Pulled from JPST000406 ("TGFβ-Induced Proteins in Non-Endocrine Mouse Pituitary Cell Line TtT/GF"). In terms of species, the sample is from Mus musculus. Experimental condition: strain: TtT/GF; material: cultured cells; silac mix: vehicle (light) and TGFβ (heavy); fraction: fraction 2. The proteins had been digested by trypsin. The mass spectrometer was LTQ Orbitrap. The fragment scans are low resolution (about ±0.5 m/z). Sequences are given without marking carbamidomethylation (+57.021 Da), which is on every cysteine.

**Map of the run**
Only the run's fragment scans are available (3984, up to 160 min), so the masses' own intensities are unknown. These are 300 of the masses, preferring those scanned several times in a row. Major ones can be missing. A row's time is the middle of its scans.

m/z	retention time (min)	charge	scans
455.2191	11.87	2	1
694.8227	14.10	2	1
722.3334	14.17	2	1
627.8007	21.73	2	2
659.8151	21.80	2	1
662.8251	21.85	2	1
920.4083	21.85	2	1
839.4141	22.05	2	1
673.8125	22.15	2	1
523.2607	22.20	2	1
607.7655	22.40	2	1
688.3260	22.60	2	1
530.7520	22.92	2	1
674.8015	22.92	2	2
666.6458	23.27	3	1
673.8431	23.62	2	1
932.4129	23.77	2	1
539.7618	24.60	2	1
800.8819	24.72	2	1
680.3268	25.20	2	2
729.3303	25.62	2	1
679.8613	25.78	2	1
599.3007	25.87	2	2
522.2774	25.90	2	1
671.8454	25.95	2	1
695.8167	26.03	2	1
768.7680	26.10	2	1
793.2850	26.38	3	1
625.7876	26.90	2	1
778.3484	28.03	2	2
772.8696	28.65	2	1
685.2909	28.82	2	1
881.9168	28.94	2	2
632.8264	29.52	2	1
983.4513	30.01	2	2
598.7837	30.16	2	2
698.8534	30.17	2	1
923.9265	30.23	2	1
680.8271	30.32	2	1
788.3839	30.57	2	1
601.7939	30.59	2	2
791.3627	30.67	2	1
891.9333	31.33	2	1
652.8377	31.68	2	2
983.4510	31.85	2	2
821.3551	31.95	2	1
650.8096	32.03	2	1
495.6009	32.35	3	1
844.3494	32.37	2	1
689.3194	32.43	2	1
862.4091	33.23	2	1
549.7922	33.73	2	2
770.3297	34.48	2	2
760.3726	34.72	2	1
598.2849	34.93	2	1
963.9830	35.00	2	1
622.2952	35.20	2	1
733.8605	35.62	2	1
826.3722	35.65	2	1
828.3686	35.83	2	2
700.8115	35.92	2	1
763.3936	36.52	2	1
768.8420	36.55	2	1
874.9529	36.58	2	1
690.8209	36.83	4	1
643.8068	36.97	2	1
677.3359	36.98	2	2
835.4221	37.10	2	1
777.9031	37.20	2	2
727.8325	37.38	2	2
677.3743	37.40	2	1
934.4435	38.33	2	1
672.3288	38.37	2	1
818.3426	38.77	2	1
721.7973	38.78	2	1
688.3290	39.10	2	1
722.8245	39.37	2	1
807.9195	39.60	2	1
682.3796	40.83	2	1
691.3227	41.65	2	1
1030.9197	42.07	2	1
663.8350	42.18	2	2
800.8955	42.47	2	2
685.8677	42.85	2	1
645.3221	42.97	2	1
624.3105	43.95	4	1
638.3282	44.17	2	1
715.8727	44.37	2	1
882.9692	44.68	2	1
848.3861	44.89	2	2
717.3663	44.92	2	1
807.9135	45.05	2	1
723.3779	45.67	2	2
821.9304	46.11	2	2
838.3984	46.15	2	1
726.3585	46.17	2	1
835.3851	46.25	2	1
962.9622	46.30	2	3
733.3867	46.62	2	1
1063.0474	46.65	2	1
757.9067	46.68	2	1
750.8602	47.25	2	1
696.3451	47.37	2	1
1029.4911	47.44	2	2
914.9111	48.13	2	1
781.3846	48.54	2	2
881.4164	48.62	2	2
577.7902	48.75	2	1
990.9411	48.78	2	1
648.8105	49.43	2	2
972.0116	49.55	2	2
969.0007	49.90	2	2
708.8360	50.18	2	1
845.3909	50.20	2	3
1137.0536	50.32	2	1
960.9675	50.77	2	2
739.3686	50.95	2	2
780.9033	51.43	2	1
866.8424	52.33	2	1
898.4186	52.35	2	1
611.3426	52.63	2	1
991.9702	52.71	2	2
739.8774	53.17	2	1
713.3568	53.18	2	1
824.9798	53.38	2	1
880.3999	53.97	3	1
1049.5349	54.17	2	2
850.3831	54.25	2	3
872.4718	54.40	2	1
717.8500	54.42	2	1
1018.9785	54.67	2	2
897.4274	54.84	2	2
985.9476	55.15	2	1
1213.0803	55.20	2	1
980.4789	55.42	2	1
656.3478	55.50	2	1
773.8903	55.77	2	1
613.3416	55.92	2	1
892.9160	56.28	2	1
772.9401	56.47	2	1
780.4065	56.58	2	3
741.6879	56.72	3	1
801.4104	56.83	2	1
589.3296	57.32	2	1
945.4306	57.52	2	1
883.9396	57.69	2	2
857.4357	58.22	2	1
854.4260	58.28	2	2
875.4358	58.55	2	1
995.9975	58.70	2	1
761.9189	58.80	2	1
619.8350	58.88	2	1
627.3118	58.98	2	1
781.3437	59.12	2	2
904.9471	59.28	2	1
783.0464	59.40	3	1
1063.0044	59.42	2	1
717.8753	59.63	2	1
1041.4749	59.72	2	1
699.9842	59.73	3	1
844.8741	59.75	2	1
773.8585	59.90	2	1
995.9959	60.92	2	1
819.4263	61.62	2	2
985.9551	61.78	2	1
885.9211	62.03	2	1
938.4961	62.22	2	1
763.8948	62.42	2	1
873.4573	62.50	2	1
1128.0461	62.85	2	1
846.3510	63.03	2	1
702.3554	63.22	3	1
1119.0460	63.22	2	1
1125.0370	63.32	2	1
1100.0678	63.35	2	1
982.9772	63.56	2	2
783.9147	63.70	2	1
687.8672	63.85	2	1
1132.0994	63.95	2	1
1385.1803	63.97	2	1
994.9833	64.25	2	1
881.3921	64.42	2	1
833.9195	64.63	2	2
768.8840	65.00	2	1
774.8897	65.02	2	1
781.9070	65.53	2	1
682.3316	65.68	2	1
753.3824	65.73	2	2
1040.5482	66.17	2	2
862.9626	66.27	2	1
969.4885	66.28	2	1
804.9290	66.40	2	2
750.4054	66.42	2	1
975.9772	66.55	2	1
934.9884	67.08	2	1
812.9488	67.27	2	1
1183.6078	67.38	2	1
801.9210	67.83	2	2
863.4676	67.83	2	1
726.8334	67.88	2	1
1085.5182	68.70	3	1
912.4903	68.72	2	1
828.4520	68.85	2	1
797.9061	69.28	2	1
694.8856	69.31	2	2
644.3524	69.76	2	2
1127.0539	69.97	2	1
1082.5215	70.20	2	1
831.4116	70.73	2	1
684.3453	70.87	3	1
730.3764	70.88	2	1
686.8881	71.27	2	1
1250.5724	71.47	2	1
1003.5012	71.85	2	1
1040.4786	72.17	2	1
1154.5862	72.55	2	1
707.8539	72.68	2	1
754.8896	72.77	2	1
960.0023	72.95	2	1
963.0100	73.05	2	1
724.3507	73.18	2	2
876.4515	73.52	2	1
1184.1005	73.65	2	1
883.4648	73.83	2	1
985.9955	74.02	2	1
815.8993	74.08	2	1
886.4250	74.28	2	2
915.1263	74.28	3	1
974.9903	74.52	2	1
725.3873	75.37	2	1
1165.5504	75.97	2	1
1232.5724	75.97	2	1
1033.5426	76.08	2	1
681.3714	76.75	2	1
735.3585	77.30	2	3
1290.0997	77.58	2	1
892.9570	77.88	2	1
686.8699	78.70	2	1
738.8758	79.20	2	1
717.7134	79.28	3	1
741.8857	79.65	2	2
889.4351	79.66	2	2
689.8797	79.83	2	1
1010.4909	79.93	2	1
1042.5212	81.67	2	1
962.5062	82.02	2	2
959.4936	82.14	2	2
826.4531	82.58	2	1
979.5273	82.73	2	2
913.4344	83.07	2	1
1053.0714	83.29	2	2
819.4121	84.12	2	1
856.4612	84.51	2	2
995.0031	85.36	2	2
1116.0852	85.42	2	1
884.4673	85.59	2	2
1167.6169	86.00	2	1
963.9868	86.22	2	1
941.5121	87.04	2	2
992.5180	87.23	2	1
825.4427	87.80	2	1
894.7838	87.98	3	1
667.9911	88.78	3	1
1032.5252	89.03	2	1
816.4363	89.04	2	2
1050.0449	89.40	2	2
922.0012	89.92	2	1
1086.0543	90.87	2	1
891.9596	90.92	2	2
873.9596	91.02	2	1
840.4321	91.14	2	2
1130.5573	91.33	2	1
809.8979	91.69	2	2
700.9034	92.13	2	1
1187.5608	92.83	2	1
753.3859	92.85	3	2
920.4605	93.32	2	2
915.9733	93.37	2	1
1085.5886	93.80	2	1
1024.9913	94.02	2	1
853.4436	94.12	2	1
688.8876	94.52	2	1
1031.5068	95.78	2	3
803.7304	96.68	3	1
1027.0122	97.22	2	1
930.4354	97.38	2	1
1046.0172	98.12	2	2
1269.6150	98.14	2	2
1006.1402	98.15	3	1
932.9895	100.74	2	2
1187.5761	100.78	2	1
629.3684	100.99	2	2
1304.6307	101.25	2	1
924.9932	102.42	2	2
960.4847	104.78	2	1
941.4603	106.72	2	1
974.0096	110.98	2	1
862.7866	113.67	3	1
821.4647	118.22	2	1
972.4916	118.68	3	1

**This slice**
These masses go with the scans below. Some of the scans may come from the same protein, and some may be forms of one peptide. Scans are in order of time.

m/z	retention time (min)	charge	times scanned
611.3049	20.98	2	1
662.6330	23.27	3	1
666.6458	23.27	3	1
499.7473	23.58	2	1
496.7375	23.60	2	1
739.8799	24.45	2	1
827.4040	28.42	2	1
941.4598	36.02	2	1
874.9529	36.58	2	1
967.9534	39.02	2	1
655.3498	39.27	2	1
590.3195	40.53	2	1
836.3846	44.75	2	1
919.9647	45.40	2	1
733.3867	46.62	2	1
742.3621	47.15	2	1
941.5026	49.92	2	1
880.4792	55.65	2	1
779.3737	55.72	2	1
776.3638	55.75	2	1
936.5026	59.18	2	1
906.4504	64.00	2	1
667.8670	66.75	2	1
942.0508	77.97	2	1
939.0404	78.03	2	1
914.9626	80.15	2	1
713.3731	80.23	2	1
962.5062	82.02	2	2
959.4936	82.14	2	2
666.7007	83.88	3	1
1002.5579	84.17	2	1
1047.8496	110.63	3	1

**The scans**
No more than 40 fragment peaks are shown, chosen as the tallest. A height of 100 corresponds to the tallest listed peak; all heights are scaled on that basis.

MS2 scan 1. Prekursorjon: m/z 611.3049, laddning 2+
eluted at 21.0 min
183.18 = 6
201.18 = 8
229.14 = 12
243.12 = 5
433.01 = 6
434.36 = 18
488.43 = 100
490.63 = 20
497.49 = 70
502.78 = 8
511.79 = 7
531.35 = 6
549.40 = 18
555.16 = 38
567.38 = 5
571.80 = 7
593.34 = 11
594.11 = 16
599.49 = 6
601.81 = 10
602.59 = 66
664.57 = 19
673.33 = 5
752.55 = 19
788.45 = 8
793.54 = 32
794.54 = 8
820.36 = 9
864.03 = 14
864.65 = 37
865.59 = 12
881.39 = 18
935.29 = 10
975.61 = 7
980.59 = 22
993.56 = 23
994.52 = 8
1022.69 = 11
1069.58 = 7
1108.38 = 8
Best match: LDEAEDDFK[Label:13C(6)]K[Label:13C(6)]
Posterior probability: 99%
Next best: none in contention
Protein: DnaJ homolog subfamily C member 3 (Dnajc3, Q91YW3)
Matched peaks: 434.36 is y3, 549.40 is y4, 664.57 is y5, 793.54 is y6, 864.65 is y7, 433.01 is y7²⁺, 993.56 is y8, 497.49 is y8²⁺, 1108.38 is y9, 555.16 is y9²⁺, 229.14 is b2, 673.33 is b6, 788.45 is b7, 935.29 is b8, 1069.58 is b9, 531.35 is y4-H2O, 975.61 is y8-H2O, 488.43 is y8-H2O²⁺, 201.18 is a2, 602.59 is precursor-H2O²⁺, 794.54 is y6 M+1, 865.59 is y7 M+1, 994.52 is y8 M+1

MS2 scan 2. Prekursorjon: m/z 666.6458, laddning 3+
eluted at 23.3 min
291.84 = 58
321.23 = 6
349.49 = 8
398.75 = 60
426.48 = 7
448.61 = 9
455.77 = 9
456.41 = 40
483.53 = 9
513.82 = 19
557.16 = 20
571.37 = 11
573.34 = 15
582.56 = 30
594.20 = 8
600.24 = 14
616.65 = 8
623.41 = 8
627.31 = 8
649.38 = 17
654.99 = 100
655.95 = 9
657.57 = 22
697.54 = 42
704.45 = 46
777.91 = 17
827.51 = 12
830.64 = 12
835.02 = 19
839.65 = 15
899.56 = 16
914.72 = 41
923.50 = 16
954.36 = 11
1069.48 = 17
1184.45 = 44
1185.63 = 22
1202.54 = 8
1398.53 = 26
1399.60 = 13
Best match: EAENFHEDDDVDVR[Label:13C(6)]PAK[Label:13C(6)]
Posterior probability: 99%
Next best: none in contention
Protein: Nexilin (Nexn, Q7TPW1)
Matched peaks: 321.23 is y3, 483.53 is y4, 582.56 is y5, 291.84 is y5²⁺, 697.54 is y6, 349.49 is y6²⁺, 398.75 is y7²⁺, 456.41 is y8²⁺, 513.82 is y9²⁺, 571.37 is y10²⁺, 704.45 is y12²⁺, 777.91 is y13²⁺, 835.02 is y14²⁺, 557.16 is y14³⁺, 899.56 is y15²⁺, 600.24 is y15³⁺, 1202.54 is b10, 839.65 is b14²⁺, 923.50 is b16²⁺, 573.34 is b5-H2O, 954.36 is b8-H2O, 1069.48 is b9-H2O, 1184.45 is b10-H2O, 1398.53 is b12-H2O, 830.64 is b14-H2O²⁺, 1185.63 is b10-H2O M+1, 1399.60 is b12-H2O M+1

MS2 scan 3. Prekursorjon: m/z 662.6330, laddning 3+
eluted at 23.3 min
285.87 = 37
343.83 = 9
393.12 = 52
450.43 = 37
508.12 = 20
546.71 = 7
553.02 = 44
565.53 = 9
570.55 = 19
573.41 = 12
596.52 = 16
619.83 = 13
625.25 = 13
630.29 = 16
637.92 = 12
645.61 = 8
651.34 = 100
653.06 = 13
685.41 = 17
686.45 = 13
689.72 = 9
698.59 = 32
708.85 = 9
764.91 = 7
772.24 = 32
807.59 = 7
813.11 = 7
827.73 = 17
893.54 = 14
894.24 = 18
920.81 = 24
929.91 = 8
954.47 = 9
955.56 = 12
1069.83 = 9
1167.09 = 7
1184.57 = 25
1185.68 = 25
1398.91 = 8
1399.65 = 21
Relative to scan 2, this peptide measures about 12.04 Da lighter. Moved by the same mass, divided by the ion's charge: that scan's y5 to 570.55, y5²⁺ to 285.87, y6 to 685.41, y7²⁺ to 393.12, y8²⁺ to 450.43.
Best match: EAENFHEDDDVDVRPAK
Posterior probability: 99%
Next best: none in contention
Protein: Nexilin (Nexn, Q7TPW1)
Matched peaks: 570.55 is y5, 285.87 is y5²⁺, 685.41 is y6, 393.12 is y7²⁺, 450.43 is y8²⁺, 508.12 is y9²⁺, 565.53 is y10²⁺, 630.29 is y11²⁺, 698.59 is y12²⁺, 772.24 is y13²⁺, 553.02 is y14³⁺, 893.54 is y15²⁺, 619.83 is y16³⁺, 651.34 is b11²⁺, 708.85 is b12²⁺, 827.73 is b14-H2O²⁺ or b14-NH3²⁺

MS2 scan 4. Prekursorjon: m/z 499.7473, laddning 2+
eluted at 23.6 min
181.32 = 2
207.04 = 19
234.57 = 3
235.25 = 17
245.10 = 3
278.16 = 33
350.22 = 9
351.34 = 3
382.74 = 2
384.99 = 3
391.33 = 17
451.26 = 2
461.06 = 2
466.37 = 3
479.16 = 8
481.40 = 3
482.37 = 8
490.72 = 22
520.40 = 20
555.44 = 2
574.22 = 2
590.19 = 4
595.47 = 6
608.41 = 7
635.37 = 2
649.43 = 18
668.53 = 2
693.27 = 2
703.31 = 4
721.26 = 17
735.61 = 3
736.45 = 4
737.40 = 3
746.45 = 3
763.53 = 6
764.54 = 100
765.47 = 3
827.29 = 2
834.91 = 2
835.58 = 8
Best match: YADEEIPR[Label:13C(6)]
Posterior probability: 99%
Next best: none in contention
Protein: Filamin-B (Flnb, Q80X90)
Matched peaks: 181.32 is y1, 278.16 is y2, 391.33 is y3, 520.40 is y4, 649.43 is y5, 764.54 is y6, 382.74 is y6²⁺, 835.58 is y7, 235.25 is b2, 350.22 is b3, 479.16 is b4, 608.41 is b5, 721.26 is b6, 746.45 is y6-H2O, 590.19 is b5-H2O, 703.31 is b6-H2O, 207.04 is a2, 451.26 is a4, 490.72 is precursor-H2O²⁺, 351.34 is b3 M+1, 765.47 is y6 M+1

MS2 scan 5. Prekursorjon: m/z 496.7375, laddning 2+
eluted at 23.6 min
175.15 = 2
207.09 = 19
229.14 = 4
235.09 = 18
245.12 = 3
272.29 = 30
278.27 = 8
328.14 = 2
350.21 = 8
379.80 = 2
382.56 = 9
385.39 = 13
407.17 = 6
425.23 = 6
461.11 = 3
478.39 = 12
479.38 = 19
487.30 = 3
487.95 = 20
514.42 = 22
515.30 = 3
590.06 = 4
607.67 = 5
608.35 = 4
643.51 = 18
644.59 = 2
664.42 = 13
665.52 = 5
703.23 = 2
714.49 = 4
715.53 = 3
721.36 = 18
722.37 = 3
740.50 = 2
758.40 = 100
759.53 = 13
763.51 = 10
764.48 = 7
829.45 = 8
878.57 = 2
Relative to scan 4, the neutral mass is about 6.02 Da lighter. Recurring here: that scan's b2, b3, b4, b5 and b6. Shifted by that mass: that scan's y1 to 175.15, y2 to 272.29, y3 to 385.39, y4 to 514.42, y5 to 643.51.
Best match: YADEEIPR
Posterior probability: 99%
Next best: none in contention
Protein: Filamin-B (Flnb, Q80X90)
Matched peaks: 175.15 is y1, 272.29 is y2, 385.39 is y3, 514.42 is y4, 643.51 is y5, 758.40 is y6, 379.80 is y6²⁺, 829.45 is y7, 235.09 is b2, 350.21 is b3, 479.38 is b4, 608.35 is b5, 721.36 is b6, 740.50 is y6-H2O, 207.09 is a2, 487.95 is precursor-H2O²⁺, 515.30 is y4 M+1, 644.59 is y5 M+1, 722.37 is b6 M+1, 759.53 is y6 M+1

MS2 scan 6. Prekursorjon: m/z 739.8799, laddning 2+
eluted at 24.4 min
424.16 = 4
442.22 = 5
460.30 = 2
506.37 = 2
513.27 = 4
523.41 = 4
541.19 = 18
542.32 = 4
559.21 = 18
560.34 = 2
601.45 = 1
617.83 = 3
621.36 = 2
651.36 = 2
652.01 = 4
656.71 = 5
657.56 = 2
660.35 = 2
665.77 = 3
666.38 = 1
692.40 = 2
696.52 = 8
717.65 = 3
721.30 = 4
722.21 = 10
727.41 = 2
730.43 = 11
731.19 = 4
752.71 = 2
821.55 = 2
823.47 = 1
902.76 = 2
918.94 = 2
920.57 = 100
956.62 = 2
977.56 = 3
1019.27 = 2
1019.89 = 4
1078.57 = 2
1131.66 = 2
Best match: EDSQVPATQTLQR[Label:13C(6)]
Posterior probability: 99%
Next best: none in contention
Protein: A-kinase anchor protein 12 (Akap12, Q9WTQ5)
Matched peaks: 523.41 is y4, 752.71 is y6, 920.57 is y8, 1019.89 is y9, 559.21 is b5, 442.22 is b4-H2O, 541.19 is b5-H2O, 730.43 is precursor-H2O²⁺, 560.34 is b5 M+1

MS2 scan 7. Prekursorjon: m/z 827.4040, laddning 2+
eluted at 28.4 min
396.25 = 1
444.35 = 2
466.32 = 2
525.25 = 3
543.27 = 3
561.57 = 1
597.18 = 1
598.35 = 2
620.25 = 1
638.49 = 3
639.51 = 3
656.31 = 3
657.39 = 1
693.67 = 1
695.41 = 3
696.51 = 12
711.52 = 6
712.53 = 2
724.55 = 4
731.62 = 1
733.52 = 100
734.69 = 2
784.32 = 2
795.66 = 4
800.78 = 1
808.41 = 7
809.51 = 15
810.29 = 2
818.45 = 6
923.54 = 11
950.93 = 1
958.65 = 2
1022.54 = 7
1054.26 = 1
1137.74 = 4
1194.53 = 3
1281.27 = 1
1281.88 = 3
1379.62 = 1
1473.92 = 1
Best match: STPSSGDVQVTEDAVR[Label:13C(6)]
Posterior probability: 99%
Next best: none in contention
Protein: General transcription factor IIF subunit 1 (Gtf2f1, Q3THK3)
Matched peaks: 466.32 is y4, 696.51 is y6, 795.66 is y7, 923.54 is y8, 1022.54 is y9, 1137.74 is y10, 1281.88 is y12, 733.52 is y14²⁺, 958.65 is b10, 724.55 is y14-H2O²⁺, 818.45 is precursor-H2O²⁺

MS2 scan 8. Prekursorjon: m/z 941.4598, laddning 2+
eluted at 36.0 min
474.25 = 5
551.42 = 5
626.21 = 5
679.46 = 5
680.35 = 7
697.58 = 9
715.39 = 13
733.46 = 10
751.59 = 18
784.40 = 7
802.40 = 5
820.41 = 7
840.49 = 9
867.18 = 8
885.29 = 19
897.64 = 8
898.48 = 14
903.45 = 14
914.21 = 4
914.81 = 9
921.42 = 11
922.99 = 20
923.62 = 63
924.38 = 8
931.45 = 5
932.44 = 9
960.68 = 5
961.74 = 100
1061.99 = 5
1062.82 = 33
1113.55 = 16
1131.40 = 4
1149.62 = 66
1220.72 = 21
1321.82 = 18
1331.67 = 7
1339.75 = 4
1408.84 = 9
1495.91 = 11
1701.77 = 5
Best match: SPSDSSTASTPIAEQIER[Label:13C(6)]
Posterior probability: 99%
Next best: none in contention
Protein: Drebrin (Dbn1, Q9QXS6)
Matched peaks: 551.42 is y4, 680.35 is y5, 751.59 is y6, 961.74 is y8, 1062.82 is y9, 1149.62 is y10, 1220.72 is y11, 1321.82 is y12, 1408.84 is y13, 1495.91 is y14, 474.25 is b5, 733.46 is b8, 820.41 is b9, 921.42 is b10, 1131.40 is b12, 1331.67 is b14, 1701.77 is b17, 840.49 is y16-H2O²⁺, 715.39 is b8-H2O, 802.40 is b9-H2O, 903.45 is b10-H2O, 1113.55 is b12-H2O, 932.44 is precursor-H2O²⁺

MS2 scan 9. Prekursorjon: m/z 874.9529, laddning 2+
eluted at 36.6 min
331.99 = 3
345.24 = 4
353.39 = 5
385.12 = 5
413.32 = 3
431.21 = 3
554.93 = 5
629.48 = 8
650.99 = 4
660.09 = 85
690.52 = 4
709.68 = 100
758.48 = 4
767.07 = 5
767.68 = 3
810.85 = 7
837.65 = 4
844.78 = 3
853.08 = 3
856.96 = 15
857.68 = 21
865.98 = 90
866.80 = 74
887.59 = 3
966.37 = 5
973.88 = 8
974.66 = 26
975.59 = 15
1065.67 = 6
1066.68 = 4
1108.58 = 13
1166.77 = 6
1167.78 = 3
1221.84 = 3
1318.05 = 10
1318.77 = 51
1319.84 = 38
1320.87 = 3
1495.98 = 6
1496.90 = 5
Best match: ESDVPLK[Label:13C(6)]SEEFEVTK[Label:13C(6)]
Posterior probability: 99%
Next best: none in contention
Protein: Myeloid-derived growth factor (Mydgf, Q9CPT4)
Matched peaks: 353.39 is y3, 629.48 is y5, 887.59 is y7, 974.66 is y8, 1108.58 is y9, 554.93 is y9²⁺, 1221.84 is y10, 1318.77 is y11, 660.09 is y11²⁺, 709.68 is y12²⁺, 767.07 is y13²⁺, 810.85 is y14²⁺, 431.21 is b4, 1495.98 is b13, 650.99 is y11-H2O²⁺, 413.32 is b4-H2O, 865.98 is precursor-H2O²⁺, 975.59 is y8 M+1, 1319.84 is y11 M+1, 1496.90 is b13 M+1

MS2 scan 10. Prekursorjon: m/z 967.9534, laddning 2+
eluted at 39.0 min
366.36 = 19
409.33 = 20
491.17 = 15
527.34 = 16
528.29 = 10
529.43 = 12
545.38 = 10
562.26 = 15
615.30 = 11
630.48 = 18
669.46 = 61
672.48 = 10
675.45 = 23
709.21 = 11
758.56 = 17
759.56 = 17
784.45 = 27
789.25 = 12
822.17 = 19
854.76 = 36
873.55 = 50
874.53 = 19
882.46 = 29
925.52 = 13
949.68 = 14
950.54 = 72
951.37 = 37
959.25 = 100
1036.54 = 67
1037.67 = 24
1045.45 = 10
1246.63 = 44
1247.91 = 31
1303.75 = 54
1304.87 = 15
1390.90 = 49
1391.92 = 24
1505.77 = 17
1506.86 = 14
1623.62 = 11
Best match: QVMADSGPIYDQTYAGGR[Label:13C(6)]
Posterior probability: 99%
Next best: none in contention
Protein: Thrombospondin-2 (Thbs2, Q03350)
Matched peaks: 366.36 is y4, 529.43 is y5, 630.48 is y6, 758.56 is y7, 873.55 is y8, 1036.54 is y9, 1246.63 is y11, 1303.75 is y12, 1390.90 is y13, 1505.77 is y14, 789.25 is y15²⁺, 854.76 is y16²⁺, 545.38 is b5, 527.34 is b5-H2O, 615.30 is b6-NH3, 672.48 is b7-NH3, 882.46 is b9-NH3, 959.25 is precursor-H2O²⁺, 874.53 is y8 M+1, 1037.67 is y9 M+1, 1304.87 is y12 M+1, 1391.92 is y13 M+1, 1506.86 is y14 M+1

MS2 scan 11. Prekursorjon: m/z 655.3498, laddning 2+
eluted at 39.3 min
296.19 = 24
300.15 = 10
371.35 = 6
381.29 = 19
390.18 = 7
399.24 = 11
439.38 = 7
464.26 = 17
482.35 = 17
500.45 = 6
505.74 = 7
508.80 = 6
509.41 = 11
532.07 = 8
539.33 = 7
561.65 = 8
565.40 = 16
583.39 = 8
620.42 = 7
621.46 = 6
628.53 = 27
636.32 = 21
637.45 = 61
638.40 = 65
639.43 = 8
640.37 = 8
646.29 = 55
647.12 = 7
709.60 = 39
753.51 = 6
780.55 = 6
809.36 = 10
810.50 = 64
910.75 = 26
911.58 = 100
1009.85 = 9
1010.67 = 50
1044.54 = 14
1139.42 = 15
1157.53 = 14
Best match: EGIVTTAEQDIK[Label:13C(6)]
Posterior probability: 99%
Next best: none in contention
Protein: Heat shock protein 75 kDa, mitochondrial (Trap1, Q9CQN1)
Matched peaks: 509.41 is y4, 638.40 is y5, 709.60 is y6, 810.50 is y7, 911.58 is y8, 1010.67 is y9, 505.74 is y9²⁺, 300.15 is b3, 399.24 is b4, 500.45 is b5, 1044.54 is b10, 1157.53 is b11, 620.42 is y5-H2O, 482.35 is b5-H2O, 583.39 is b6-H2O, 371.35 is a4, 381.29 is y3 or b4-H2O, 646.29 is precursor-H2O²⁺, 639.43 is y5 M+1

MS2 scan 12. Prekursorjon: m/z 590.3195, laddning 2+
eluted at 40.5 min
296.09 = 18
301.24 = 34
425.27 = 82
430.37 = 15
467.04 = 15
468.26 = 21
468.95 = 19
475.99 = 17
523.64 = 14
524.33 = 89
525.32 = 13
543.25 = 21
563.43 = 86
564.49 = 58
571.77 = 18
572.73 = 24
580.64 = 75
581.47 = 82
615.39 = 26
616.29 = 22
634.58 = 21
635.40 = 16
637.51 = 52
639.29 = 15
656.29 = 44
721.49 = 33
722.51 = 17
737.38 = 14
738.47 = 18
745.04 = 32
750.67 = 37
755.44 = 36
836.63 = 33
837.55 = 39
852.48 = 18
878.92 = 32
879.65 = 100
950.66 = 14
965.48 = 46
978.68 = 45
Best match: NSVELLVEDR[Label:13C(6)]
Posterior probability: 99%
Next best: none in contention
Protein: Filamin-B (Flnb, Q80X90)
Matched peaks: 296.09 is y2, 425.27 is y3, 524.33 is y4, 637.51 is y5, 750.67 is y6, 879.65 is y7, 978.68 is y8, 301.24 is b3, 430.37 is b4, 543.25 is b5, 656.29 is b6, 755.44 is b7, 639.29 is b6-NH3, 737.38 is b7-H2O, 738.47 is b7-NH3, 581.47 is precursor-H2O²⁺

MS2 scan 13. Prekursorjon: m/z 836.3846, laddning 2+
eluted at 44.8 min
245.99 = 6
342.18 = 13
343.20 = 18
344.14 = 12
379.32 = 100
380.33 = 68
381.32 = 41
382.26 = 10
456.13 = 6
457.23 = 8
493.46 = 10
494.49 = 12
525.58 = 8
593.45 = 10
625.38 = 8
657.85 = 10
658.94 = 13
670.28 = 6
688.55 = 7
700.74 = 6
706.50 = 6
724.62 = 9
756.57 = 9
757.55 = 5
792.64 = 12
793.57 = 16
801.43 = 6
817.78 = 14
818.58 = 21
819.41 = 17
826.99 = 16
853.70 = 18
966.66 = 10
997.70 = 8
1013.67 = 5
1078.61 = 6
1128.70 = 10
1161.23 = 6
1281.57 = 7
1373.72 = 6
Best match: MSGDWELEVNGTEAK[Label:13C(6)]
Posterior probability: 90%
Next best: none in contention
Protein: Complement component 1 Q subcomponent-binding protein, mitochondrial (C1qbp, Q8R5L1)
Matched peaks: 625.38 is y6, 724.62 is y7, 853.70 is y8, 966.66 is y9, 1281.57 is y11, 493.46 is y5-H2O, 494.49 is y5-NH3, 1078.61 is y10-NH3, 688.55 is b6-H2O, 801.43 is b7-H2O

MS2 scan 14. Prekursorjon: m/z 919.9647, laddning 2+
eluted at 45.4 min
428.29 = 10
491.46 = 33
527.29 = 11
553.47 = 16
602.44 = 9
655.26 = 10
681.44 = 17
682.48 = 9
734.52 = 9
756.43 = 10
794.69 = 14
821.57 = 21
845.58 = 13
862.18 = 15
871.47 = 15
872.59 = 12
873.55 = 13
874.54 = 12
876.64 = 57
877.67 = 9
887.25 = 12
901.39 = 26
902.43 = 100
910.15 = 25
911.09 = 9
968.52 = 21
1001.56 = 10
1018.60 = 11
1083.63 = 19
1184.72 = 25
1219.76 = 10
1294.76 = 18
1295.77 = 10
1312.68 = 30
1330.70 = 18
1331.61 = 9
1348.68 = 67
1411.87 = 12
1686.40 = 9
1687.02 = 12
Best match: NLEAVQTDFSNEPLQK[Label:13C(6)]
Posterior probability: 99%
Next best: none in contention
Protein: Guanine nucleotide-exchange factor SEC12 (Preb, Q9WUQ2)
Matched peaks: 491.46 is y4, 734.52 is y6, 821.57 is y7, 968.52 is y8, 1083.63 is y9, 1184.72 is y10, 1312.68 is y11, 1411.87 is y12, 428.29 is b4, 527.29 is b5, 756.43 is b7, 871.47 is b8, 1018.60 is b9, 1219.76 is b11, 1348.68 is b12, 1687.02 is b15, 602.44 is y5-H2O, 1294.76 is y11-H2O, 1001.56 is b9-NH3, 1330.70 is b12-H2O, 1295.77 is y11-H2O M+1, 1331.61 is b12-H2O M+1

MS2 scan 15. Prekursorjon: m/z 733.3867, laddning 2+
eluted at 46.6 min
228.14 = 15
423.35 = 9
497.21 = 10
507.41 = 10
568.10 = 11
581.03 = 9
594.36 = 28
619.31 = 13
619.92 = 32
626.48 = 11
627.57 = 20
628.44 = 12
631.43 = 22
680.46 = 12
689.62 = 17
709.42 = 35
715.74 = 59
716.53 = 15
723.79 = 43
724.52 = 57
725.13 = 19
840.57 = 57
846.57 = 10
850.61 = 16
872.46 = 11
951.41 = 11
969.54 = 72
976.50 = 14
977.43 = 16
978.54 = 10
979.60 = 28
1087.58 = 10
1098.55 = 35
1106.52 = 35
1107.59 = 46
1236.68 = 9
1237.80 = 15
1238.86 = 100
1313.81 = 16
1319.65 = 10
Best match: VQMQEDDIQLLK[Label:13C(6)]
Posterior probability: 99%
Next best: none in contention
Protein: Echinoderm microtubule-associated protein-like 1 (Eml1, Q05BC3)
Matched peaks: 507.41 is y4, 850.61 is y7, 979.60 is y8, 1107.59 is y9, 1238.86 is y10, 619.92 is y10²⁺, 228.14 is b2, 846.57 is b7, 1087.58 is b9, 1313.81 is b11, 724.52 is precursor-H2O²⁺

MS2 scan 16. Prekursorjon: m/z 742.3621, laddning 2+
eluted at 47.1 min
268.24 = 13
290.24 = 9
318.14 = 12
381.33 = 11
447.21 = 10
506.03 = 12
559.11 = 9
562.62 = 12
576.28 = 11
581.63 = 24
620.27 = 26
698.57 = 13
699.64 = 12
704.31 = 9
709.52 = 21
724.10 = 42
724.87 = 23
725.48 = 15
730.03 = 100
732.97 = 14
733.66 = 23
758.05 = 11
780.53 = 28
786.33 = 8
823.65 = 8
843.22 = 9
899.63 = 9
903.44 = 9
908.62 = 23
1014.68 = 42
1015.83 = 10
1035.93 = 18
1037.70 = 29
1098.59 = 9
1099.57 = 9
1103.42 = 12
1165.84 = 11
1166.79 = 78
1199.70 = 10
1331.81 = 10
Best match: WMEEQAQSLIDK[Label:13C(6)]
Posterior probability: 99%
Next best: none in contention
Protein: U1 small nuclear ribonucleoprotein C (Snrpc, Q62241)
Matched peaks: 268.24 is y2, 381.33 is y3, 709.52 is y6, 780.53 is y7, 908.62 is y8, 1037.70 is y9, 1166.79 is y10, 318.14 is b2, 447.21 is b3, 576.28 is b4, 704.31 is b5, 903.44 is b7, 1103.42 is b9, 1331.81 is b11, 1199.70 is b10-NH3, 290.24 is a2, 733.66 is precursor-H2O²⁺

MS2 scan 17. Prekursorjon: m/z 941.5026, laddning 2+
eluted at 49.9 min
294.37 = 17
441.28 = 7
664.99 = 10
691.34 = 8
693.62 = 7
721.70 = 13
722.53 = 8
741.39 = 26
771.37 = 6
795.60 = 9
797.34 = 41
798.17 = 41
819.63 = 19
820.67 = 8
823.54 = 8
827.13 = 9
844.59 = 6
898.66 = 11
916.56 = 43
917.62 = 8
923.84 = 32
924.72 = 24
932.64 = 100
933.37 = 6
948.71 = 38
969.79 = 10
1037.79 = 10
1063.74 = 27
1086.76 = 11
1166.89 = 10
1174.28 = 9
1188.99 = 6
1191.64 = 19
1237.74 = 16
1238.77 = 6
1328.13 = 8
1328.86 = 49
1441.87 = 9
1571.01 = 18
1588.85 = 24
Best match: EIVVIHQDPEALEDIR[Label:13C(6)]
Posterior probability: 99%
Next best: none in contention
Protein: Isoleucine--tRNA ligase, cytoplasmic (Iars1, Q8BU30)
Matched peaks: 294.37 is y2, 948.71 is y8, 1063.74 is y9, 1191.64 is y10, 1328.86 is y11, 664.99 is y11²⁺, 1441.87 is y12, 721.70 is y12²⁺, 771.37 is y13²⁺, 441.28 is b4, 691.34 is b6, 819.63 is b7, 1588.85 is b14, 916.56 is b8-H2O, 1571.01 is b14-H2O, 932.64 is precursor-H2O²⁺, 820.67 is b7 M+1

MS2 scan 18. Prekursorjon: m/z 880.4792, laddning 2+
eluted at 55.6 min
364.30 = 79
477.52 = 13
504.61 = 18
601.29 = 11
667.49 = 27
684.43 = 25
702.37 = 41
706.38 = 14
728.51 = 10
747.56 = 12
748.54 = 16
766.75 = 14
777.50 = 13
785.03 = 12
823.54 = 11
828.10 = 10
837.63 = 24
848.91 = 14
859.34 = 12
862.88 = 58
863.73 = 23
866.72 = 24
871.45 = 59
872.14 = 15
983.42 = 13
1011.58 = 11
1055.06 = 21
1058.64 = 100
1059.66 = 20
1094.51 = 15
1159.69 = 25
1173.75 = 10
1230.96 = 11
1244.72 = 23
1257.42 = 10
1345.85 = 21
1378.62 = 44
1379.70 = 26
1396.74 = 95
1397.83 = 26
Best match: DITAEATPALAQTLPGGK[Label:13C(6)]
Posterior probability: 90%
Next best: none in contention
Protein: A-kinase anchor protein 12 (Akap12, Q9WTQ5)
Matched peaks: 364.30 is y4, 477.52 is y5, 706.38 is y7, 777.50 is y8, 1058.64 is y11, 1159.69 is y12, 601.29 is b6, 702.37 is b7, 983.42 is b10, 1396.74 is b14, 684.43 is b7-H2O, 871.45 is precursor-H2O²⁺, 1059.66 is y11 M+1, 1397.83 is b14 M+1

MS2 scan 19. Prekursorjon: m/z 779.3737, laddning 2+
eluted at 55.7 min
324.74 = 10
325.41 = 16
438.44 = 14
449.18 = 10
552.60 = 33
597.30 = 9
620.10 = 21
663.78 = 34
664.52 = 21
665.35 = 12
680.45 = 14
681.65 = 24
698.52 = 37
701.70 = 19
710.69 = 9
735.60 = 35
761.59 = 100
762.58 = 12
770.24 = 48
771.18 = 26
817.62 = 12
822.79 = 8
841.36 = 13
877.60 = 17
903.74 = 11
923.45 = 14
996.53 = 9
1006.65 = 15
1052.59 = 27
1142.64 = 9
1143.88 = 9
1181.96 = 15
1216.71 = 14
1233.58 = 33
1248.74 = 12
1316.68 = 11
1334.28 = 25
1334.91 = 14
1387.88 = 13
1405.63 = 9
Best match: GSTMEEELENITAK[Label:13C(6)]
Posterior probability: 99%
Next best: none in contention
Protein: Cytosolic phospholipase A2 (Pla2g4a, P47713)
Matched peaks: 325.41 is y3, 438.44 is y4, 552.60 is y5, 681.65 is y6, 1052.59 is y9, 1181.96 is y10, 877.60 is b8, 1006.65 is b9, 1233.58 is b11, 1334.91 is b12, 1405.63 is b13, 664.52 is y6-NH3, 698.52 is y12-H2O²⁺, 1216.71 is b11-NH3, 1316.68 is b12-H2O, 1387.88 is b13-H2O, 770.24 is precursor-H2O²⁺

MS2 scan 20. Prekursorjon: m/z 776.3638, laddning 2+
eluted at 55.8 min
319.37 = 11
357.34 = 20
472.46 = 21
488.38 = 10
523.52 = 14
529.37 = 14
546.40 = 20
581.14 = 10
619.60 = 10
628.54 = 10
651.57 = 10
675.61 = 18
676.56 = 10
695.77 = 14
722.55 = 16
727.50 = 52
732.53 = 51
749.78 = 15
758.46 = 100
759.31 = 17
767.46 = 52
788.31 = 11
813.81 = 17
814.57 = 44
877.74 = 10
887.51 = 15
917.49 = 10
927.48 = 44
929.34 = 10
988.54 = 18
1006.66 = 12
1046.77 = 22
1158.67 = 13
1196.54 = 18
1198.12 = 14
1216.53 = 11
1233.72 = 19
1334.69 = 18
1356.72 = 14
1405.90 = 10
Compared with scan 19, this peptide measures about 6.02 Da lighter. The peaks in common include that scan's b8, b9, b11, b12 and b13. Moved by the same mass: that scan's y3 to 319.37, y5 to 546.40, y6 to 675.61, y9 to 1046.77.
Best match: GSTMEEELENITAK
Posterior probability: 99%
Next best: none in contention
Protein: Cytosolic phospholipase A2 (Pla2g4a, P47713)
Matched peaks: 319.37 is y3, 546.40 is y5, 675.61 is y6, 917.49 is y8, 1046.77 is y9, 877.74 is b8, 1006.66 is b9, 1233.72 is b11, 1334.69 is b12, 1405.90 is b13, 529.37 is y5-NH3, 1158.67 is y10-NH3, 488.38 is b5-H2O, 988.54 is b9-H2O, 1216.53 is b11-NH3, 767.46 is precursor-H2O²⁺, 676.56 is y6 M+1

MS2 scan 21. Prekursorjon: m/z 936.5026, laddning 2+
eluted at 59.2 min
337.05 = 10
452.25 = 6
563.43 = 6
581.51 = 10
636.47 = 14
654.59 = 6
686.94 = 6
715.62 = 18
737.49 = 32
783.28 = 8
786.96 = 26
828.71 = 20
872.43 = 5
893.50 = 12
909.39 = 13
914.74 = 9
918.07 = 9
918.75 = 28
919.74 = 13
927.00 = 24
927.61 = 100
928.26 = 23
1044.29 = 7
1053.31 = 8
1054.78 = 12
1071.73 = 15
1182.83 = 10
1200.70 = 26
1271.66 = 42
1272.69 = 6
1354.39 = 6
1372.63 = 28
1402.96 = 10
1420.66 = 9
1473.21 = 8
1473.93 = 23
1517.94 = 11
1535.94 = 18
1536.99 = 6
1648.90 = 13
Relative to scan 11, this peptide measures about 562.31 Da heavier. Shifted by that mass: scan 11's y4 to 1071.73 (y9 here), y5 to 1200.70 (y10 here), y6 to 1271.66 (y11 here), y7 to 1372.63 (y12 here), y8 to 1473.93 (y13 here).
Best match: EGIVTTAEQDIK[Label:13C(6)]EDIAK[Label:13C(6)]
Posterior probability: 99%
Next best: none in contention
Protein: Heat shock protein 75 kDa, mitochondrial (Trap1, Q9CQN1)
Matched peaks: 452.25 is y4, 581.51 is y5, 715.62 is y6, 828.71 is y7, 1071.73 is y9, 1200.70 is y10, 1271.66 is y11, 636.47 is y11²⁺, 1372.63 is y12, 686.94 is y12²⁺, 1473.93 is y13, 737.49 is y13²⁺, 786.96 is y14²⁺, 872.43 is y16²⁺, 1420.66 is b13, 1535.94 is b14, 1648.90 is b15, 563.43 is y5-H2O, 1054.78 is y9-NH3, 1182.83 is y10-H2O, 654.59 is b7-H2O, 783.28 is b8-H2O, 1402.96 is b13-H2O, 1517.94 is b14-H2O, 927.61 is precursor-H2O²⁺, 1272.69 is y11 M+1, 1536.99 is b14 M+1

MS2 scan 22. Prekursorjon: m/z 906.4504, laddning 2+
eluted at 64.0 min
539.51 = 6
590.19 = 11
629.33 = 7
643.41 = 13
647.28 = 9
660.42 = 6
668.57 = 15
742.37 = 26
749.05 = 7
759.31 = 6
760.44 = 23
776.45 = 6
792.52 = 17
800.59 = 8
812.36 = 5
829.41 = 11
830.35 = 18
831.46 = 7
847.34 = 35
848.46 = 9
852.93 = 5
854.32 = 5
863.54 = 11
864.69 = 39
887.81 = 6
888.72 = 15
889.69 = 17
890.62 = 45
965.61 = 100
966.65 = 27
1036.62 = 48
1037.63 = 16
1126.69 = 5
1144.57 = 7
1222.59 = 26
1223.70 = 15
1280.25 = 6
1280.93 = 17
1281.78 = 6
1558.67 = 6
Best match: DISNCWAPTVETAITK[Label:13C(6)]
Posterior probability: 99%
Next best: none in contention
Protein: WD repeat-containing protein 43 (Wdr43, Q6ZQL4)
Matched peaks: 539.51 is y5, 668.57 is y6, 965.61 is y9, 1036.62 is y10, 1222.59 is y11, 749.05 is y13²⁺, 792.52 is y14²⁺, 590.19 is b5, 776.45 is b6, 847.34 is b7, 1144.57 is b10, 1558.67 is b14, 759.31 is b6-NH3, 829.41 is b7-H2O, 830.35 is b7-NH3, 831.46 is b7-NH3 M+1, 848.46 is b7 M+1, 966.65 is y9 M+1, 1037.63 is y10 M+1, 1223.70 is y11 M+1

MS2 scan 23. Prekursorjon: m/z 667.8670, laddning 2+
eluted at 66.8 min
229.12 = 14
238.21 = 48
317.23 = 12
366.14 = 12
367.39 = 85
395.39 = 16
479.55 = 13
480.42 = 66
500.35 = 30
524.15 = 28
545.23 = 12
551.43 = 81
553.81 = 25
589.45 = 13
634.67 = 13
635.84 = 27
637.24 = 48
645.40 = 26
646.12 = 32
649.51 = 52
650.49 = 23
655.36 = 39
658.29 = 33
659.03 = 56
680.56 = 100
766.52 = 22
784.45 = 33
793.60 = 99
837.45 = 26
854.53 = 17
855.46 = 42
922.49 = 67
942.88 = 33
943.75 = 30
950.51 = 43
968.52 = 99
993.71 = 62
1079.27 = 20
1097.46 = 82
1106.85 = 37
Best match: EVLAELEALEGR[Label:13C(6)]
Posterior probability: 99%
Next best: none in contention
Protein: Phosphoenolpyruvate carboxykinase [GTP], mitochondrial (Pck2, Q8BH04)
Matched peaks: 238.21 is y2, 367.39 is y3, 480.42 is y4, 551.43 is y5, 680.56 is y6, 793.60 is y7, 922.49 is y8, 993.71 is y9, 1106.85 is y10, 553.81 is y10²⁺, 229.12 is b2, 655.36 is b6, 784.45 is b7, 855.46 is b8, 968.52 is b9, 1097.46 is b10, 395.39 is b4-H2O, 524.15 is b5-H2O, 766.52 is b7-H2O, 837.45 is b8-H2O, 659.03 is precursor-H2O²⁺

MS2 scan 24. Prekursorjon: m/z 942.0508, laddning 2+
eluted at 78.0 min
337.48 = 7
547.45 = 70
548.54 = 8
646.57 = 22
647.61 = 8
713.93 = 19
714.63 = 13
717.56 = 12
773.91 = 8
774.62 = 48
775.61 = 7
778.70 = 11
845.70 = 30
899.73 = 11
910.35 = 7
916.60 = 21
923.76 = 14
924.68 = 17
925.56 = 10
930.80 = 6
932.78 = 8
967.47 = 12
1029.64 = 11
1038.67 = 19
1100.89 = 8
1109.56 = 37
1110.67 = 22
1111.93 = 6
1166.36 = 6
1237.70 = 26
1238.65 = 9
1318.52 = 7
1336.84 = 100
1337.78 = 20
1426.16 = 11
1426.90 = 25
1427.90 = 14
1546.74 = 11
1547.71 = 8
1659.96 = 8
Best match: DVLEPTQALAAGAVPILAK[Label:13C(6)]
Posterior probability: 99%
Next best: none in contention
Protein: A-kinase anchor protein 12 (Akap12, Q9WTQ5)
Matched peaks: 337.48 is y3, 547.45 is y5, 646.57 is y6, 717.56 is y7, 774.62 is y8, 845.70 is y9, 916.60 is y10, 1029.64 is y11, 1100.89 is y12, 1426.90 is y15, 713.93 is y15²⁺, 778.70 is y16²⁺, 967.47 is b9, 1038.67 is b10, 1109.56 is b11, 1166.36 is b12, 1237.70 is b13, 1336.84 is b14, 1546.74 is b16, 1659.96 is b17, 899.73 is y10-NH3, 1318.52 is b14-H2O, 548.54 is y5 M+1, 647.61 is y6 M+1, 775.61 is y8 M+1, 1110.67 is b11 M+1, 1238.65 is b13 M+1, 1337.78 is b14 M+1, 1427.90 is y15 M+1, 1547.71 is b16 M+1

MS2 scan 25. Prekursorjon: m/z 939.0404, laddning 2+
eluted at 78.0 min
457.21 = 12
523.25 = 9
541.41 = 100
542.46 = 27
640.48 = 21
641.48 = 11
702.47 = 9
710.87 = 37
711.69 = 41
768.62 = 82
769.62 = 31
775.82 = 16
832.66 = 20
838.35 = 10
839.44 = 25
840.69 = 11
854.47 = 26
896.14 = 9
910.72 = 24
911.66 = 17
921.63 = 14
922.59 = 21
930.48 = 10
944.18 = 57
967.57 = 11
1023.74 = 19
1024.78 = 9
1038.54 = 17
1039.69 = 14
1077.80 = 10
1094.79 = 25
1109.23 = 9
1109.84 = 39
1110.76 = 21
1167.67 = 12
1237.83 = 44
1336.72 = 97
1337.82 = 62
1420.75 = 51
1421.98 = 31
Relative to scan 24, the neutral mass is about 6.02 Da lighter. The peaks in common include scan 24's b9, b10, b11, b13 and b14. Shifted by that mass: scan 24's y5 to 541.41, y6 to 640.48, y7 to 711.69, y8 to 768.62, y9 to 839.44.
Best match: DVLEPTQALAAGAVPILAK
Posterior probability: 99%
Next best: none in contention
Protein: A-kinase anchor protein 12 (Akap12, Q9WTQ5)
Matched peaks: 541.41 is y5, 640.48 is y6, 711.69 is y7, 768.62 is y8, 839.44 is y9, 910.72 is y10, 1023.74 is y11, 1094.79 is y12, 1420.75 is y15, 710.87 is y15²⁺, 775.82 is y16²⁺, 457.21 is b4, 854.47 is b8, 967.57 is b9, 1038.54 is b10, 1109.84 is b11, 1237.83 is b13, 1336.72 is b14, 1077.80 is y12-NH3, 542.46 is y5 M+1, 641.48 is y6 M+1, 769.62 is y8 M+1, 911.66 is y10 M+1, 1024.78 is y11 M+1, 1039.69 is b10 M+1, 1110.76 is b11 M+1, 1337.82 is b14 M+1

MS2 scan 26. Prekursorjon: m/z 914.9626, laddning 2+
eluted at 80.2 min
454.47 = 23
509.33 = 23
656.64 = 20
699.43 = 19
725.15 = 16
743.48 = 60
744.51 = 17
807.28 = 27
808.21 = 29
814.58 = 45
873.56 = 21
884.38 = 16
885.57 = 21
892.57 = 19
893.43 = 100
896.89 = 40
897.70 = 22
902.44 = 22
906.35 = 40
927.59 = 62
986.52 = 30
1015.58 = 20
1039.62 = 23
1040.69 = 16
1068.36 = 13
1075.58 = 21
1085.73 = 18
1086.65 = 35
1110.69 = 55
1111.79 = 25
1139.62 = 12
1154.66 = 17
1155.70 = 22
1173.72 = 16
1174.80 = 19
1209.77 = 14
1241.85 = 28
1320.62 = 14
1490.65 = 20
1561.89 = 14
Best match: GDTDQASNILASFGLSAR[Label:13C(6)]
Posterior probability: 99%
Next best: none in contention
Protein: Matrin-3 (Matr3, Q8K310)
Matched peaks: 509.33 is y5, 656.64 is y6, 743.48 is y7, 814.58 is y8, 927.59 is y9, 1154.66 is y11, 1241.85 is y12, 902.44 is b9, 1015.58 is b10, 1086.65 is b11, 1173.72 is b12, 1320.62 is b13, 1490.65 is b15, 884.38 is b9-H2O, 885.57 is b9-NH3, 1155.70 is b12-H2O, 906.35 is precursor-H2O²⁺, 744.51 is y7 M+1

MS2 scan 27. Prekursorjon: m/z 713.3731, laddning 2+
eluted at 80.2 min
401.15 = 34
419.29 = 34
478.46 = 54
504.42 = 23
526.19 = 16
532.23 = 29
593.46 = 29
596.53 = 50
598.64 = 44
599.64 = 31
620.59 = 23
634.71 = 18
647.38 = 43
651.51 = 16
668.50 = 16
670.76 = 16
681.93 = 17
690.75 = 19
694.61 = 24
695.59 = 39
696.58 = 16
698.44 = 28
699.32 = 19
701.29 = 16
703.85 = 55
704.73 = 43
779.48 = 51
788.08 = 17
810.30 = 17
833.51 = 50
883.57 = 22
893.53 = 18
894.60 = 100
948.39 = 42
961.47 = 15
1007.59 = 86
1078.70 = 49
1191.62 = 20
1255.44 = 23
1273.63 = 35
Best match: SFLALDWDPDLK[Label:13C(6)]
Posterior probability: 99%
Next best: none in contention
Protein: Ubiquitin carboxyl-terminal hydrolase 15 (Usp15, Q8R5H1)
Matched peaks: 478.46 is y4, 593.46 is y5, 779.48 is y6, 894.60 is y7, 1007.59 is y8, 1078.70 is y9, 1191.62 is y10, 596.53 is y10²⁺, 419.29 is b4, 532.23 is b5, 647.38 is b6, 833.51 is b7, 948.39 is b8, 1273.63 is b11, 401.15 is b4-H2O, 504.42 is a5 or y8²⁺

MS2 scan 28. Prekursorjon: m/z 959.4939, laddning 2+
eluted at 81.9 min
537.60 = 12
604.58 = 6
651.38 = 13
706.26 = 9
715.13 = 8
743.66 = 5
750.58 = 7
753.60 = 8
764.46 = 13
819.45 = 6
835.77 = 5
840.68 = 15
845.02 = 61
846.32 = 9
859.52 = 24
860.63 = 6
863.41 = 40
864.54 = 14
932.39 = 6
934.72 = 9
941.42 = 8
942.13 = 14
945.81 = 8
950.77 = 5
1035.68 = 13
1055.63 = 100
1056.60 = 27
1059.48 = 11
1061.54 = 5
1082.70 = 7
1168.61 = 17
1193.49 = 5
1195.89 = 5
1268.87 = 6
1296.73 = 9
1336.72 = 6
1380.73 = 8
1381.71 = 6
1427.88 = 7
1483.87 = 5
Best match: VDYIMQLPVPMDAALNK
Posterior probability: 90%
Next best: none in contention
Protein: Ubiquitin carboxyl-terminal hydrolase 5 (Usp5, P56399)
Matched peaks: 859.52 is y8, 1055.63 is y10, 1168.61 is y11, 1296.73 is y12, 1427.88 is y13, 750.58 is b6, 863.41 is b7, 1059.48 is b9, 941.42 is y9-NH3, 846.32 is b7-NH3, 860.63 is y8 M+1, 864.54 is b7 M+1, 1056.60 is y10 M+1

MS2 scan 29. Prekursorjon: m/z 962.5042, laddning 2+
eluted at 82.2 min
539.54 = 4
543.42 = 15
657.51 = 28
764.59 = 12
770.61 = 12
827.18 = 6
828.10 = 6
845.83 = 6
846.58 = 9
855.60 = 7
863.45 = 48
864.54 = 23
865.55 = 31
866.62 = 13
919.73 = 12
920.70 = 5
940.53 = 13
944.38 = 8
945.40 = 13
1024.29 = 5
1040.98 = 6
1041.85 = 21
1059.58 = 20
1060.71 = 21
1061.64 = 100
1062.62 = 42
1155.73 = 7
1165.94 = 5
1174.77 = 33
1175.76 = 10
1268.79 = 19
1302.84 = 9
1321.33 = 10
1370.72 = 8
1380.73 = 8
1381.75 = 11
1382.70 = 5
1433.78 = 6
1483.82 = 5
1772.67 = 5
Compared with scan 28, the neutral mass is about 6.02 Da heavier. The peaks in common include that scan's b7 and b9. Shifted by that mass: that scan's y8 to 865.55, y10 to 1061.64, y11 to 1174.77, y12 to 1302.84, y13 to 1433.78.
Best match: VDYIMQLPVPMDAALNK[Label:13C(6)]
Posterior probability: 90%
Next best: none in contention
Protein: Ubiquitin carboxyl-terminal hydrolase 5 (Usp5, P56399)
Matched peaks: 865.55 is y8, 1061.64 is y10, 1174.77 is y11, 1302.84 is y12, 1433.78 is y13, 855.60 is y15²⁺, 863.45 is b7, 1059.58 is b9, 846.58 is b7-NH3 or y15-H2O²⁺, 864.54 is b7 M+1, 866.62 is y8 M+1, 1062.62 is y10 M+1, 1175.76 is y11 M+1

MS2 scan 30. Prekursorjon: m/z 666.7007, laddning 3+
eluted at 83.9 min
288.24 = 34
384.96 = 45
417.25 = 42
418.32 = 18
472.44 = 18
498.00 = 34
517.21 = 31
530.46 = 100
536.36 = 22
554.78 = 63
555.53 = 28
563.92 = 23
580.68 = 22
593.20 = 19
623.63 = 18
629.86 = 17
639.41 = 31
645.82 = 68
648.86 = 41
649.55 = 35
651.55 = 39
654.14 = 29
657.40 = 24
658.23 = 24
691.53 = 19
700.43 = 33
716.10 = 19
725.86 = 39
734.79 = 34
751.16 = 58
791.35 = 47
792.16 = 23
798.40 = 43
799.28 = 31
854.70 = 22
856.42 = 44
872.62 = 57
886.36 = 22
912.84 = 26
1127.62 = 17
Best match: AAELIANSLATAGDGLIELR
Posterior probability: 90%
Next best: none in contention
Protein: Prohibitin 1 (Phb1, P67778)
Matched peaks: 288.24 is y2, 417.25 is y3, 530.46 is y4, 700.43 is y6, 872.62 is y8, 472.44 is y9²⁺, 658.23 is y13²⁺, 751.16 is y15²⁺, 563.92 is b12²⁺, 734.79 is b16²⁺, 791.35 is b17²⁺, 856.42 is b18²⁺, 912.84 is b19²⁺, 554.78 is b12-H2O²⁺, 725.86 is b16-H2O²⁺

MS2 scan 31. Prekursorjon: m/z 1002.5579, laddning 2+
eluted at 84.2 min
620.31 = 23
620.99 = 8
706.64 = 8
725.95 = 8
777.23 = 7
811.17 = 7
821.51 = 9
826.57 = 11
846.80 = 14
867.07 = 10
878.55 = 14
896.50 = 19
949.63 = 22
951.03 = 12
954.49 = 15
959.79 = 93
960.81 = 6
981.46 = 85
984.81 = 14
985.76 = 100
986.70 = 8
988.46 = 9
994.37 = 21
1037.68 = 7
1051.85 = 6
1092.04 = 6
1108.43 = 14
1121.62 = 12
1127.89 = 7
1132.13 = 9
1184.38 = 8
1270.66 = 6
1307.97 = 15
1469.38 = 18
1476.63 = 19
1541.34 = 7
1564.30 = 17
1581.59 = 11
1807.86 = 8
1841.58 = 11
Best match: AAELIANSLATAGDGLIELR[Label:13C(6)]
Posterior probability: 90%
Next best: none in contention
Protein: Prohibitin 1 (Phb1, P67778)
Matched peaks: 706.64 is y6, 821.51 is y7, 878.55 is y8, 949.63 is y9, 1121.62 is y11, 867.07 is y17²⁺, 954.49 is b10, 1037.68 is b11-H2O, 1270.66 is a14, 994.37 is precursor-NH3²⁺

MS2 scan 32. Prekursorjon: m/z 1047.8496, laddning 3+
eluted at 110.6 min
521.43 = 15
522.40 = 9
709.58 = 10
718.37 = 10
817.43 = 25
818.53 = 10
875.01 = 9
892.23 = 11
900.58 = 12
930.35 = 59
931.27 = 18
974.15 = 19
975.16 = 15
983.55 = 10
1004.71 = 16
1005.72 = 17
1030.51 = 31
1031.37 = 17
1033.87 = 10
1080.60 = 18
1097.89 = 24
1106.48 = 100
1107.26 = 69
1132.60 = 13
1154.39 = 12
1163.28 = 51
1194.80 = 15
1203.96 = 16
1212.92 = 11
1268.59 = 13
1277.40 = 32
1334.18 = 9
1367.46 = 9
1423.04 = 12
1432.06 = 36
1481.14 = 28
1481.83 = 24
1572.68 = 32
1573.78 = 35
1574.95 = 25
Best match: AFADALEVIPMALSENSGMNPIQTMTEVR[Label:13C(6)]
Posterior probability: 90%
Next best: none in contention
Protein: T-complex protein 1 subunit epsilon (Cct5, P80316)
Matched peaks: 983.55 is y8, 1080.60 is y9, 1194.80 is y10, 900.58 is y16²⁺, 1106.48 is y20²⁺, 1163.28 is y21²⁺, 1212.92 is y22²⁺, 1277.40 is y23²⁺, 718.37 is b7, 817.43 is b8, 930.35 is b9, 1367.46 is b26²⁺, 1432.06 is b27²⁺, 1481.14 is b28²⁺, 818.53 is b8 M+1, 931.27 is b9 M+1

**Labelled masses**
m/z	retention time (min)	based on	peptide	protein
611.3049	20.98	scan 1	LDEAEDDFK[Label:13C(6)]K[Label:13C(6)]	Dnajc3
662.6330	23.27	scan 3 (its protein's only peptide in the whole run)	EAENFHEDDDVDVRPAK	Nexn (rests on one peptide)
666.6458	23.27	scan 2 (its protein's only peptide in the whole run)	EAENFHEDDDVDVR[Label:13C(6)]PAK[Label:13C(6)]	Nexn (rests on one peptide)
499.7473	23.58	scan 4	YADEEIPR[Label:13C(6)]	Flnb
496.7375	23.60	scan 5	YADEEIPR	Flnb
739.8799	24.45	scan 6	EDSQVPATQTLQR[Label:13C(6)]	Akap12
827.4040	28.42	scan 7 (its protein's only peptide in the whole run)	STPSSGDVQVTEDAVR[Label:13C(6)]	Gtf2f1 (rests on one peptide)
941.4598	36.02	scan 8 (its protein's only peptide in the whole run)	SPSDSSTASTPIAEQIER[Label:13C(6)]	Dbn1 (rests on one peptide)
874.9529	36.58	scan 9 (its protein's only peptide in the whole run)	ESDVPLK[Label:13C(6)]SEEFEVTK[Label:13C(6)]	Mydgf (rests on one peptide)
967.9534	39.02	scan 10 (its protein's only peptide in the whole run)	QVMADSGPIYDQTYAGGR[Label:13C(6)]	Thbs2 (rests on one peptide)
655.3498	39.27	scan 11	EGIVTTAEQDIK[Label:13C(6)]	Trap1
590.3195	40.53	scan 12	NSVELLVEDR[Label:13C(6)]	Flnb
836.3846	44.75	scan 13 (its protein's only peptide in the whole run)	MSGDWELEVNGTEAK[Label:13C(6)]	C1qbp (rests on one peptide)
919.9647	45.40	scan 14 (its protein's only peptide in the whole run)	NLEAVQTDFSNEPLQK[Label:13C(6)]	Preb (rests on one peptide)
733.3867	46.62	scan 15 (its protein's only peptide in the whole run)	VQMQEDDIQLLK[Label:13C(6)]	Eml1 (rests on one peptide)
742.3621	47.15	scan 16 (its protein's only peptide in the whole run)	WMEEQAQSLIDK[Label:13C(6)]	Snrpc (rests on one peptide)
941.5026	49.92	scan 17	EIVVIHQDPEALEDIR[Label:13C(6)]	Iars1
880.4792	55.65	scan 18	DITAEATPALAQTLPGGK[Label:13C(6)]	Akap12
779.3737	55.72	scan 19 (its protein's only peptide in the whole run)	GSTMEEELENITAK[Label:13C(6)]	Pla2g4a (rests on one peptide)
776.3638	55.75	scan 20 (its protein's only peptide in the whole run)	GSTMEEELENITAK	Pla2g4a (rests on one peptide)
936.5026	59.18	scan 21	EGIVTTAEQDIK[Label:13C(6)]EDIAK[Label:13C(6)]	Trap1
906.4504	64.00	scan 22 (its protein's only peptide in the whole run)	DISNCWAPTVETAITK[Label:13C(6)]	Wdr43 (rests on one peptide)
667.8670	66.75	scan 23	EVLAELEALEGR[Label:13C(6)]	Pck2
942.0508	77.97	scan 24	DVLEPTQALAAGAVPILAK[Label:13C(6)]	Akap12
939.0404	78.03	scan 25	DVLEPTQALAAGAVPILAK	Akap12
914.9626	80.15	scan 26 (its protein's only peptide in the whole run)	GDTDQASNILASFGLSAR[Label:13C(6)]	Matr3 (rests on one peptide)
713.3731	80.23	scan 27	SFLALDWDPDLK[Label:13C(6)]	Usp15
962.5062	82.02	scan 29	VDYIMQLPVPMDAALNK[Label:13C(6)]	Usp5
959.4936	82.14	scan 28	VDYIMQLPVPMDAALNK	Usp5
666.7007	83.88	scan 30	AAELIANSLATAGDGLIELR	Phb1
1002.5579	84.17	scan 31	AAELIANSLATAGDGLIELR[Label:13C(6)]	Phb1
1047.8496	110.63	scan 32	AFADALEVIPMALSENSGMNPIQTMTEVR[Label:13C(6)]	Cct5

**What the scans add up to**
- Scans 4, 5 and 12: 2 peptides of Filamin-B (Flnb, Q80X90). These scans cover residues 400-409 and 1497-1504 of its 2602 residues.
- Scans 6, 18, 24 and 25: 3 peptides of A-kinase anchor protein 12 (Akap12, Q9WTQ5). These scans cover residues 920-937, 1031-1043 and 1208-1226 of its 1684 residues.
- Scans 11 and 21: 2 peptides of Heat shock protein 75 kDa, mitochondrial (Trap1, Q9CQN1). These scans cover residues 452-468 of its 706 residues.